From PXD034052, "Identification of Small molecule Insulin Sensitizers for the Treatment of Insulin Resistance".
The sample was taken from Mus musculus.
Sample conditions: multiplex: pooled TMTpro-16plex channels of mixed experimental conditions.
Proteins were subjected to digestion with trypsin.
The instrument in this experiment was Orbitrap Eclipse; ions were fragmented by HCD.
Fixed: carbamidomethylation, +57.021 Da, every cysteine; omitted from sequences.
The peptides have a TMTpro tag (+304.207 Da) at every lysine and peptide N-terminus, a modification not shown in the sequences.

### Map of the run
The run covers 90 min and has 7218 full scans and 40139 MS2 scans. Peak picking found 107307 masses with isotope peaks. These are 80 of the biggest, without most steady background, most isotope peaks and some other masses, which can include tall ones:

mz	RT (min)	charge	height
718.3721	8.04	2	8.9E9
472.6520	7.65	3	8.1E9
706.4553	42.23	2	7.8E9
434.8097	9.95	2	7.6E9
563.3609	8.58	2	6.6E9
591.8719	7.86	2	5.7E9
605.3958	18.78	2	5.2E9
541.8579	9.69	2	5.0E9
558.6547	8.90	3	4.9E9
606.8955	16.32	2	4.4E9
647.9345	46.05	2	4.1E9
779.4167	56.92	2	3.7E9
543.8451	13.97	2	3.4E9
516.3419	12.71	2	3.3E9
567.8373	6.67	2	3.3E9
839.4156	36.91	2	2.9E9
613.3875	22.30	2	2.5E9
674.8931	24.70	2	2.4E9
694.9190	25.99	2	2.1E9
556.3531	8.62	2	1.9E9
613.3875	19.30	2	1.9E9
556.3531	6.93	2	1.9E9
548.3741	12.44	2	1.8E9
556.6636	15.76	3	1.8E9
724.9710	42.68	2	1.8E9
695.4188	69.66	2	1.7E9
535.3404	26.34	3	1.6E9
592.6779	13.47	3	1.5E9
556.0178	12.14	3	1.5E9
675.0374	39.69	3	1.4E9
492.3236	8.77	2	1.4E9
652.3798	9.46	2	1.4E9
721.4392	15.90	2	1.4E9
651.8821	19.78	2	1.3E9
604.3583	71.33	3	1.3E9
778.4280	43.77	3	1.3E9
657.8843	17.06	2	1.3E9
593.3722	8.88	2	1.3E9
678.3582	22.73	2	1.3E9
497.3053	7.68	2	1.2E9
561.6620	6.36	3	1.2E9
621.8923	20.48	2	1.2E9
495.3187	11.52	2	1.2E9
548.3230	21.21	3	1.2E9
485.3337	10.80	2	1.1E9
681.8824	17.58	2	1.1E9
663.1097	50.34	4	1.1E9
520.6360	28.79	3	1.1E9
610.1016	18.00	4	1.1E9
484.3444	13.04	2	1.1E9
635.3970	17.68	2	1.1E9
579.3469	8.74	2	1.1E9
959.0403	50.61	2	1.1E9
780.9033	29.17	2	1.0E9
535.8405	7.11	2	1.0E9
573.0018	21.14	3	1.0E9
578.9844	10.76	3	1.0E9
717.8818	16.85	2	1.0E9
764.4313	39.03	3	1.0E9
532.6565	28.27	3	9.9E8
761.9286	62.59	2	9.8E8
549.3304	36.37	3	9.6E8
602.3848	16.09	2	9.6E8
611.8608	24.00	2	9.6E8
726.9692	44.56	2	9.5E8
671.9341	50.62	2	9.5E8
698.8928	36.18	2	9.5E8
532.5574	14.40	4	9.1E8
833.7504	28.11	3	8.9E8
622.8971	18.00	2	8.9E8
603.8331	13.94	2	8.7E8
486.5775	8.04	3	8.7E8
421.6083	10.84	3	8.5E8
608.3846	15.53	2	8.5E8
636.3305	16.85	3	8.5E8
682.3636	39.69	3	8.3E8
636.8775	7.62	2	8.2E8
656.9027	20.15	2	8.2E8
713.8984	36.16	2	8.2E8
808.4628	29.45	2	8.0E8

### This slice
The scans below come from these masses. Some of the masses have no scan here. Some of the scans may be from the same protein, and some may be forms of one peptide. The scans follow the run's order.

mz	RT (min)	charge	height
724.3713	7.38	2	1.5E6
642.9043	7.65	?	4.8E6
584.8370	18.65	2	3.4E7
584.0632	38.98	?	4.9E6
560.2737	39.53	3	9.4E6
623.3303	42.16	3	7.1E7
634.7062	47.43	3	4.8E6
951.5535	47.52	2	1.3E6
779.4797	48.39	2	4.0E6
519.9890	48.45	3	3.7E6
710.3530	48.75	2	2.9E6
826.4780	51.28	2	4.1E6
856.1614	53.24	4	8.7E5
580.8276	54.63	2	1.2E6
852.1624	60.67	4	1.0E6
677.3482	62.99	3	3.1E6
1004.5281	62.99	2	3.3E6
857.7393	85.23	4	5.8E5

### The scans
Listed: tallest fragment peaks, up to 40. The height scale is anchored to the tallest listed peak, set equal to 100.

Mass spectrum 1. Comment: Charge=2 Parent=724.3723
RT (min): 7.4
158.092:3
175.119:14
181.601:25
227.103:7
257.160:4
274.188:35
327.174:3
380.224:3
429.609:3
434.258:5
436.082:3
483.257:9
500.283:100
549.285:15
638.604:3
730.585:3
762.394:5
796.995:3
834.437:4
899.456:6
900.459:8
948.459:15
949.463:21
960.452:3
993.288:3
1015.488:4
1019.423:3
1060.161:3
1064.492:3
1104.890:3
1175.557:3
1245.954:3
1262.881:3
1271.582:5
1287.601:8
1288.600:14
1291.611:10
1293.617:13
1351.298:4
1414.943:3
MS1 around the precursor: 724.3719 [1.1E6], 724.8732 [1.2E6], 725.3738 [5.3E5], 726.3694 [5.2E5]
Possible sequences: {"EDVNADPEVR": 0.99}
Peak labels: y1-NH3 = 158.092, y1 = 175.119, PE internal = 227.103, y2-NH3 = 257.160, y2 = 274.188, b1 = 434.258, y4-NH3 = 483.257, y4 = 500.283, b2 = 549.285, b4 = 762.394, y8 = 899.456, b6 = 948.459

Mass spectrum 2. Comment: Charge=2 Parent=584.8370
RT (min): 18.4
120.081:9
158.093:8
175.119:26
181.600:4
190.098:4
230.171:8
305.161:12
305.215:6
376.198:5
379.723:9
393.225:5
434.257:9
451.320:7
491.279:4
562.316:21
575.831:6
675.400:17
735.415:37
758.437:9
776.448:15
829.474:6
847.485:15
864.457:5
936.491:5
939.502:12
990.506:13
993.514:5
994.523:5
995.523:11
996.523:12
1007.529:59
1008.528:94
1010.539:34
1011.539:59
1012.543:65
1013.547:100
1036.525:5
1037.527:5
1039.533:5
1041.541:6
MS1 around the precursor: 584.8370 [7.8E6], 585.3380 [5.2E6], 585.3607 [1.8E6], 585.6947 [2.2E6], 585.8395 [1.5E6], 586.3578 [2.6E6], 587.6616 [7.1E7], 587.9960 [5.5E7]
Possible sequences: {"EGALTAFR": 0.99}
Peak labels: immonium F = 120.081, y1-NH3 = 158.093, y1 = 175.119, y2-NH3 = 305.161, whole tag = 305.215, y3-NH3 = 376.198, y3 = 393.225, b1 = 434.257, b2 = 491.279, b3 = 562.316, precursor-H2O 2+ = 575.831, b4 = 675.400, y7 = 735.415, b5-H2O = 758.437, b5 = 776.448, b6-H2O = 829.474, b6 = 847.485

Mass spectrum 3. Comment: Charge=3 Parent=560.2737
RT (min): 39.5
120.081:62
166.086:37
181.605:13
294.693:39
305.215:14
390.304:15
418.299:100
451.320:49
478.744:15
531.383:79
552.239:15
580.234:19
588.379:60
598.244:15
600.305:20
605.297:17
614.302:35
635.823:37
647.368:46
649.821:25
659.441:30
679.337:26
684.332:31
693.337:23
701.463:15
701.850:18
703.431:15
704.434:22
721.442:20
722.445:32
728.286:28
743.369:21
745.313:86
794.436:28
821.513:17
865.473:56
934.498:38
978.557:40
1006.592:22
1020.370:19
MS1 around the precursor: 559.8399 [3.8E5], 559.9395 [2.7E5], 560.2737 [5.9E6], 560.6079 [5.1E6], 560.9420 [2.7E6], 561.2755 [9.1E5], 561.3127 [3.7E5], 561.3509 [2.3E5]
Possible sequences: no reliable match

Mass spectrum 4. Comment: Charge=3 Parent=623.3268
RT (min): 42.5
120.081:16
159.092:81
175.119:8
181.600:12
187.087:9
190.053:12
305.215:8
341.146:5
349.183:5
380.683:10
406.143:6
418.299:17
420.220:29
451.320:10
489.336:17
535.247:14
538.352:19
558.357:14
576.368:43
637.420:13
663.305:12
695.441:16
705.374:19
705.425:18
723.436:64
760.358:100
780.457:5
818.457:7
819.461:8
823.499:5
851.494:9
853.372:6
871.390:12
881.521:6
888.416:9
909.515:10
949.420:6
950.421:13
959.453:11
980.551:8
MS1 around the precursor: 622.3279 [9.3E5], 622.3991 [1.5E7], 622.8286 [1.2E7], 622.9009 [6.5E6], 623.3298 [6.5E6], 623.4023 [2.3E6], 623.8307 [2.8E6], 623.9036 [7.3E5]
Possible sequences: {"LASFWAQPQDASSR": 0.99}
Peak labels: immonium F = 120.081, immonium W = 159.092, y1 = 175.119, whole tag = 305.215, PQD internal = 341.146, y3 = 349.183, y7 2+ = 380.683, b1 = 418.299, y4 = 420.220, b2 = 489.336, y5 = 535.247, b3-H2O = 558.357, b3 = 576.368, y6 = 663.305, a4 = 695.441, b4-H2O = 705.425, b4 = 723.436, y7 = 760.358, y8-NH3 = 871.390, a5 = 881.521, y8 = 888.416, b5 = 909.515, y9 = 959.453, b6 = 980.551

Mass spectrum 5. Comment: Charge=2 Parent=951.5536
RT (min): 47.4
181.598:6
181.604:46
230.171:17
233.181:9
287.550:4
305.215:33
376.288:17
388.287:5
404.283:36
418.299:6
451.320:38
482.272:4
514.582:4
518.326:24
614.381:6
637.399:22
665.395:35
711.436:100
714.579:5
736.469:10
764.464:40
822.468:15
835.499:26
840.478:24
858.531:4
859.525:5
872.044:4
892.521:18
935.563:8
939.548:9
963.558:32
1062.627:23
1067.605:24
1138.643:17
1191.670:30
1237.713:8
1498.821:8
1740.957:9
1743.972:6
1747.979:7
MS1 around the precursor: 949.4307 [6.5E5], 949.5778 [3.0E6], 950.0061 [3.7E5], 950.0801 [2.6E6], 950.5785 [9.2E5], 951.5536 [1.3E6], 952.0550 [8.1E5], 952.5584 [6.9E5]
Possible sequences: {"VNFVAGAVEPYK": 0.99}
Peak labels: whole tag = 305.215, a1 = 376.288, b1 = 404.283, y1 = 451.320, b2 = 518.326, y2 = 614.381, a3 = 637.399, b3 = 665.395, y3 = 711.436, a4 = 736.469, b4 = 764.464, y4-H2O = 822.468, b5 = 835.499, y4 = 840.478, b6 = 892.521, a7 = 935.563, y5 = 939.548, b7 = 963.558, b8 = 1062.627, y7 = 1067.605, y8 = 1138.643, b9 = 1191.670, y9 = 1237.713, y11 = 1498.821

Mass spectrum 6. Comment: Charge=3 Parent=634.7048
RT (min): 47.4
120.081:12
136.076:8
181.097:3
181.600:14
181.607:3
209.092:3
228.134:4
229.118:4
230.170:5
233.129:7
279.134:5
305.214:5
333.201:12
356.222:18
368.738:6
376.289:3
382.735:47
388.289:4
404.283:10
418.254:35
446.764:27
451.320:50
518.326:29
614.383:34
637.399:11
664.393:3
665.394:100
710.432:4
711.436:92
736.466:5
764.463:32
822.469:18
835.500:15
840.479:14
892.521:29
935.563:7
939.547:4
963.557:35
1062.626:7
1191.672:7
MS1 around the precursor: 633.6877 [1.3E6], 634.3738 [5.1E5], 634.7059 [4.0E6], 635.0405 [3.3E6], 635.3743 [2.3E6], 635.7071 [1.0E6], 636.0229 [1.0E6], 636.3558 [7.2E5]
Same neutral mass as scan 5, at another charge and at about the same time. The peaks in common include that scan's b7, b8, b9, y1, y2, y3, y4 and y5.
Possible sequences: {"VNFVAGAVEPYK": 0.99}
Peak labels: immonium F = 120.081, immonium Y = 136.076, VAG internal = 228.134, VE internal = 229.118, whole tag = 305.214, y3 2+ = 356.222, a1 = 376.289, b1 = 404.283, y1 = 451.320, b2 = 518.326, y2 = 614.383, a3 = 637.399, b3 = 665.394, y3 = 711.436, a4 = 736.466, b4 = 764.463, y4-H2O = 822.469, b5 = 835.500, y4 = 840.479, b6 = 892.521, a7 = 935.563, y5 = 939.547, b7 = 963.557, b8 = 1062.626, b9 = 1191.672

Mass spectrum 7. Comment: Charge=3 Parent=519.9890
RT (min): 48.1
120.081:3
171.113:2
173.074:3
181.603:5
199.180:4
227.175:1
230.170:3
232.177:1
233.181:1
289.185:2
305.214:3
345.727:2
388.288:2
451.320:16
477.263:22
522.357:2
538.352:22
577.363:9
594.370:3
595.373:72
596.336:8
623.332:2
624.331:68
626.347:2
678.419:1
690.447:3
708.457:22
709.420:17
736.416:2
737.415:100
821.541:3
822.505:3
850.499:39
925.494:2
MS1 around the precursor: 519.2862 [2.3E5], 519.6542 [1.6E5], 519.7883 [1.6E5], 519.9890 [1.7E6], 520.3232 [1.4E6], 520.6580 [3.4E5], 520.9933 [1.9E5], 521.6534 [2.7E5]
Possible sequences: {"GDFIIIGSK": 0.99}
Peak labels: immonium F = 120.081, IG internal = 171.113, II-CO internal = 199.180, II internal = 227.175, y3-H2O 2+ = 289.185, whole tag = 305.214, y4-H2O 2+ = 345.727, y1 = 451.320, b2 = 477.263, y2 = 538.352, y3-H2O = 577.363, y3 = 595.373, a3 = 596.336, b3 = 624.331, y4-H2O = 690.447, y4 = 708.457, a4 = 709.420, b4 = 737.415, y5 = 821.541, a5 = 822.505, b5 = 850.499

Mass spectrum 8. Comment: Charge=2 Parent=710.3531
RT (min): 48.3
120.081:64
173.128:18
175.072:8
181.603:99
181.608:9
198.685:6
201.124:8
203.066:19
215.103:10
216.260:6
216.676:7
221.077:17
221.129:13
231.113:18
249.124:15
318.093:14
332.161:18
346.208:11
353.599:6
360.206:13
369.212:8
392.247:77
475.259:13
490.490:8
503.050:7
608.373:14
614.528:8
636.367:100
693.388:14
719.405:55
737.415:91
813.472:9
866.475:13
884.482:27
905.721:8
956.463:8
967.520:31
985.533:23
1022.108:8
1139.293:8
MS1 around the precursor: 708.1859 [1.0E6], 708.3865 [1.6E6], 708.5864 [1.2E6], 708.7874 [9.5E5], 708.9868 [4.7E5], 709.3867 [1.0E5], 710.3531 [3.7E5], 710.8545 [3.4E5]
Possible sequences: {"SPFTFTVDSD": 0.99}
Peak labels: immonium F = 120.081, TV-CO internal = 173.128, TV internal = 201.124, y2-H2O = 203.066, VD internal = 215.103, y2 = 221.077, FT-CO internal = 221.129, FT-H2O internal = 231.113, FT internal = 249.124, y3-H2O = 318.093, b1 = 392.247, a3 = 608.373, b3 = 636.367, b4-H2O = 719.405, b4 = 737.415, b5-H2O = 866.475, b5 = 884.482, b6-H2O = 967.520, b6 = 985.533

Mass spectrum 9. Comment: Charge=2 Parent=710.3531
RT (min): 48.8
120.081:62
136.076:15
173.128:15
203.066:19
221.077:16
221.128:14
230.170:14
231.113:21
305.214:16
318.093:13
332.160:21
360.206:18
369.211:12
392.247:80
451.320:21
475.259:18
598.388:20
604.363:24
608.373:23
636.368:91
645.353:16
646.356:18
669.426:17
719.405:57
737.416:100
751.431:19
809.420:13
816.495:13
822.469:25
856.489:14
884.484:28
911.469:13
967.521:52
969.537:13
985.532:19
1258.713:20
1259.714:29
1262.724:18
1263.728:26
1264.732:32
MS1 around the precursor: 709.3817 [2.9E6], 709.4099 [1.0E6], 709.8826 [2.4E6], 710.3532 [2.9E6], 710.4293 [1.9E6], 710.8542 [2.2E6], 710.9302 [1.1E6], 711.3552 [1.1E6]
The same precursor as scan 8 and at about the same time. The peaks in common include scan 8's b1, b3, b4, b5, b6 and y2.
Possible sequences: {"SPFTFTVDSD": 0.99}
Peak labels: immonium F = 120.081, y2-H2O = 203.066, y2 = 221.077, whole tag = 305.214, y3-H2O = 318.093, b1 = 392.247, a3 = 608.373, b3 = 636.368, b4-H2O = 719.405, b4 = 737.416, a5 = 856.489, b5 = 884.484, b6-H2O = 967.521, b6 = 985.532

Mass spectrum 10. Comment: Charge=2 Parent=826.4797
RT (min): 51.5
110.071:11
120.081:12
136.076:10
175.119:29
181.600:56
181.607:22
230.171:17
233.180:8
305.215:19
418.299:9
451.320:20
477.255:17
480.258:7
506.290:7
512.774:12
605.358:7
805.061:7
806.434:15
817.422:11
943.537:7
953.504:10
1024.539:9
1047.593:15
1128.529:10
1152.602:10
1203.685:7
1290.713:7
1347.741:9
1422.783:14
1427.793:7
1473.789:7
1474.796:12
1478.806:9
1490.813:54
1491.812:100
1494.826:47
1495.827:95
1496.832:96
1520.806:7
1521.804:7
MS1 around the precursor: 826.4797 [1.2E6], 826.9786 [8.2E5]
Possible sequences: {"GSGVSNFAQLIVR": 0.99}
Peak labels: immonium F = 120.081, y1 = 175.119, whole tag = 305.215, b3 = 506.290, b4 = 605.358, b6 = 806.434, y8-NH3 = 943.537, b7 = 953.504, b8 = 1024.539, y9 = 1047.593, b9 = 1152.602, y11 = 1203.685, y12 = 1290.713

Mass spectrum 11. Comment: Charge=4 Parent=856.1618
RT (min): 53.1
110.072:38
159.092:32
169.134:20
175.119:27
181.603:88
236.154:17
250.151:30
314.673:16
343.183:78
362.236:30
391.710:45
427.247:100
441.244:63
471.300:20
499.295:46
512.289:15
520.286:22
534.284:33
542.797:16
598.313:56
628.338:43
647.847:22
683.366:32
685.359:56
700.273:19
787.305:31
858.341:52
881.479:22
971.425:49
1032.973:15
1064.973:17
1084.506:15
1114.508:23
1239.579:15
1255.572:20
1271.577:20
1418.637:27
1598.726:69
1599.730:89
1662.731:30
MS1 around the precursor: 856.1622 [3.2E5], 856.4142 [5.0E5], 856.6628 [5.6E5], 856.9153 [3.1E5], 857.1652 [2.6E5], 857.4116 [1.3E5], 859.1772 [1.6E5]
Possible sequences: {"GHEGPVWQVAWAHPM[Oxidation]YGNILASCSYDR": 0.99}
Peak labels: immonium H = 110.072, immonium W = 159.092, y1 = 175.119, b2 2+ = 250.151, b3 2+ = 314.673, b4 2+ = 343.183, b1 = 362.236, b5 2+ = 391.710, b6 2+ = 441.244, a2 = 471.300, b2 = 499.295, b7 2+ = 534.284, b8 2+ = 598.313, b3 = 628.338, b9 2+ = 647.847, b10 2+ = 683.366, b4 = 685.359, y5 = 700.273, y6 = 787.305, y7 = 858.341, b6 = 881.479, y8 = 971.425, y9 = 1084.506, y11 = 1255.572, y12 = 1418.637, y14-CH4SO = 1598.726, y14-CH4SO 13C = 1599.730, y14 = 1662.731

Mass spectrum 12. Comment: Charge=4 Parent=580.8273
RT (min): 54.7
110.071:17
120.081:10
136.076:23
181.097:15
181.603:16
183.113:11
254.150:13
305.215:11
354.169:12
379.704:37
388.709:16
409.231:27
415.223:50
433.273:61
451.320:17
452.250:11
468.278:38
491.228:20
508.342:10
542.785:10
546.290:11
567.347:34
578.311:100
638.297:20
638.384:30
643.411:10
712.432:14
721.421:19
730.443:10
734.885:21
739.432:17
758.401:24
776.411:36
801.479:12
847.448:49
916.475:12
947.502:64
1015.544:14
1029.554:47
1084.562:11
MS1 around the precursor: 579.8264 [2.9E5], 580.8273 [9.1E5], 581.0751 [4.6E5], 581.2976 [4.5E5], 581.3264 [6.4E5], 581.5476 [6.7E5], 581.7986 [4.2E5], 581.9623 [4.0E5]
Possible sequences: {"GAPISAYQIVVEQLHPHR with an M+1 precursor": 0.85, "GAPISAYQ[Deamidated]IVVEQLHPHR": 0.05}
A deamidated peptide is hard to tell from a heavier isotope of the unmodified one.
Peak labels (first sequence): immonium H = 110.071, immonium Y = 136.076, whole tag = 305.215, y3 = 409.231, b2 = 433.273, y4 = 546.290, b4 = 643.411, b5-H2O = 712.432, b5 = 730.443, b6 = 801.479, y7 = 916.475, y8 = 1015.544

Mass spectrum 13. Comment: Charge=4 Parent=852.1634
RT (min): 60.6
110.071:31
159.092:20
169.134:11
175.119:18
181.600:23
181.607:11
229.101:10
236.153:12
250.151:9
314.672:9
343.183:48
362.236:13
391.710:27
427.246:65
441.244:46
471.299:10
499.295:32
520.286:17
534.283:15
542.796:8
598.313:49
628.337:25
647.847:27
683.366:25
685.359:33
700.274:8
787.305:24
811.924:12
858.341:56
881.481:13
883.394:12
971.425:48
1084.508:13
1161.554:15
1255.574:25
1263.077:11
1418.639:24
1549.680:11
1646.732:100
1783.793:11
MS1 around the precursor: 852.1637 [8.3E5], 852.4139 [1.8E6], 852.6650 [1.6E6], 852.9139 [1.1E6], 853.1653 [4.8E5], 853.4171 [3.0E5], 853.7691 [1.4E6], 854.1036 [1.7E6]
Against scan 11, the neutral mass is about 15.99 Da lighter. Shared peaks include scan 11's y1, y5, y6, y7, y8, y9, y11 and y12. Shifted by that mass: scan 11's y14 to 1646.732.
Possible sequences: {"GHEGPVWQVAWAHPMYGNILASCSYDR": 0.99}
Peak labels: immonium H = 110.071, immonium W = 159.092, y1 = 175.119, PM internal = 229.101, b2 2+ = 250.151, b3 2+ = 314.672, b4 2+ = 343.183, b1 = 362.236, b5 2+ = 391.710, b6 2+ = 441.244, a2 = 471.299, b2 = 499.295, b7 2+ = 534.283, b8 2+ = 598.313, b3 = 628.337, b9 2+ = 647.847, b10 2+ = 683.366, b4 = 685.359, y5 = 700.274, y6 = 787.305, b12 2+ = 811.924, y7 = 858.341, b6 = 881.481, y15-H2O 2+ = 883.394, y8 = 971.425, y9 = 1084.508, b18 2+ = 1161.554, y11 = 1255.574, y21 2+ = 1263.077, y12 = 1418.639, y13 = 1549.680, y14 = 1646.732, y15 = 1783.793

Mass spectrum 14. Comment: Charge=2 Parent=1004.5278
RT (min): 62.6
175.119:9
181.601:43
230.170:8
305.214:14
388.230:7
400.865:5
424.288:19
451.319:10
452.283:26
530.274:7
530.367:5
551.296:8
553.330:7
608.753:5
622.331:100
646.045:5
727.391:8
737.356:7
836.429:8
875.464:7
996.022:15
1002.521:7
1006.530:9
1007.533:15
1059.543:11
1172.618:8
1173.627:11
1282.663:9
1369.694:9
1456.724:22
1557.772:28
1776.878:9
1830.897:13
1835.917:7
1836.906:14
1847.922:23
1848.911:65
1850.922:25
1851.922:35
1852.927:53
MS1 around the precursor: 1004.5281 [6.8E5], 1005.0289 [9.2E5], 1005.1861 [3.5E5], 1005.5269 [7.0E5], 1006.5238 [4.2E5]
Possible sequences: {"FTSSFQGIVDAYGVGR": 0.99}
Peak labels: y1 = 175.119, whole tag = 305.214, y4 = 388.230, a1 = 424.288, b1 = 452.283, y5 = 551.296, b2 = 553.330, y6 = 622.331, b4 = 727.391, y7 = 737.356, y8 = 836.429, precursor-NH3 2+ = 996.022, b6 = 1002.521, y10 = 1006.530, b7 = 1059.543, b8 = 1172.618, b8 13C = 1173.627, b10-NH3 = 1369.694

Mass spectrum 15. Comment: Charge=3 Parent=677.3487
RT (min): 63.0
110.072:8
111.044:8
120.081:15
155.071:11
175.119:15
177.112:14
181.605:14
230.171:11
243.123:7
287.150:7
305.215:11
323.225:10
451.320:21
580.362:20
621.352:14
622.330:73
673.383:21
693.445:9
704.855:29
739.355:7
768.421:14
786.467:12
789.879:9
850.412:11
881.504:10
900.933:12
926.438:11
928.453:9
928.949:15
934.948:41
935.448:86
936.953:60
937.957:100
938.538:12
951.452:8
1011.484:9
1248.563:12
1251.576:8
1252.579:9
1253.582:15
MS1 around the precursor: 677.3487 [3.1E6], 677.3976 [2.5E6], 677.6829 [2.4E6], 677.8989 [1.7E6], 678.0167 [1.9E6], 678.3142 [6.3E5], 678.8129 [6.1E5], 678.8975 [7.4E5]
Possible sequences: {"FTSSFQGIVDAYGVGR + a sodium ion in place of a proton (+21.982 Da) (site open)": 0.40, "something else": 0.60}
Peak labels: immonium F = 120.081, y1 = 175.119, whole tag = 305.215, y6 = 622.330, y14 2+ = 739.355, y15 2+ = 789.879, y10-NH3 = 1011.484

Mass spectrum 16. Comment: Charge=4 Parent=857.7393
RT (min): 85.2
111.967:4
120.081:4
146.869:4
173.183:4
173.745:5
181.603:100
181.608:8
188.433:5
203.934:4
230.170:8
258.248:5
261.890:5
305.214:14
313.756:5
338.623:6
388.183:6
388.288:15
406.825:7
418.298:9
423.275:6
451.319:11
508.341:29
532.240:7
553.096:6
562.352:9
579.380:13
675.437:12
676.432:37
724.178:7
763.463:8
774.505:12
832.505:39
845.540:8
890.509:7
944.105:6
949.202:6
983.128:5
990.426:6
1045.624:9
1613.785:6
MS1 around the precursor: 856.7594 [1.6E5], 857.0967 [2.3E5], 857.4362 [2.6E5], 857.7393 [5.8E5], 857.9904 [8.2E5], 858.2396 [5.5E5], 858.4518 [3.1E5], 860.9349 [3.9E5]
Possible sequences: {"LGSLVAAEWKPEEGFVELTSPAGK": 0.99}
Peak labels: immonium F = 120.081, whole tag = 305.214, b1 = 418.298, y1 = 451.319, y2 = 508.341, b3 = 562.352, y3 = 579.380, b4 = 675.437, y4 = 676.432, y5 = 763.463, b5 = 774.505, b10 2+ = 832.505, b6 = 845.540, b8 = 1045.624

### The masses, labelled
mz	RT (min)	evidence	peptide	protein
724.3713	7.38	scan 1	EDVNADPEVR	Tsen54
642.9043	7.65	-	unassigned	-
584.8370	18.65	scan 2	EGALTAFR	Psmd6
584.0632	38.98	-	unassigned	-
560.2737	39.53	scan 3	unassigned	-
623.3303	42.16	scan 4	LASFWAQPQDASSR	Agk
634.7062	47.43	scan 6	VNFVAGAVEPYK	Tcirg1
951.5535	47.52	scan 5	VNFVAGAVEPYK	Tcirg1
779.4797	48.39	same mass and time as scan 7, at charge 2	GDFIIIGSK	Agk
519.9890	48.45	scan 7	GDFIIIGSK	Agk
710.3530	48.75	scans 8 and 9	SPFTFTVDSD	Tcirg1
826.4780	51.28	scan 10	GSGVSNFAQLIVR	Ptprk
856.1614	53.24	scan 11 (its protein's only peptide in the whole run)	GHEGPVWQVAWAHPM[Oxidation]YGNILASCSYDR	Sec13 (rests on one peptide)
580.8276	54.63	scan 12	GAPISAYQIVVEQLHPHR with an M+1 precursor	Ptprk
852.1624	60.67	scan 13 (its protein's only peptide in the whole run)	GHEGPVWQVAWAHPMYGNILASCSYDR	Sec13 (rests on one peptide)
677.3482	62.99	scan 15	FTSSFQGIVDAYGVGR with a sodium ion in place of a proton (+21.982 Da) (unlocalised) (only a guess)	Tcirg1, if the peptide is right
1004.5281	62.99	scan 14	FTSSFQGIVDAYGVGR	Tcirg1
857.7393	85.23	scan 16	LGSLVAAEWKPEEGFVELTSPAGK	Tsen54

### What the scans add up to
- Scans 1 and 16: 2 peptides of tRNA-splicing endonuclease subunit Sen54 (Tsen54, Q8C2A2). These scans cover residues 74-97 and 363-372 of its 525 residues.
- Scans 4 and 7: 2 peptides of Acylglycerol kinase, mitochondrial (Agk, Q9ESW4). These scans cover residues 282-295 and 342-350 of its 421 residues.
- Scans 5, 6, 8, 9 and 14: 3 peptides of V-type proton ATPase subunit a (Tcirg1, Q91W06). These scans cover residues 168-179, 368-383 and 825-834 of its 834 residues. Scan 15 may belong here too.
- Scans 10 and 12: 2 peptides of Receptor-type tyrosine-protein phosphatase kappa (Ptprk, P35822). These scans cover residues 276-288 and 623-640 of its 1457 residues.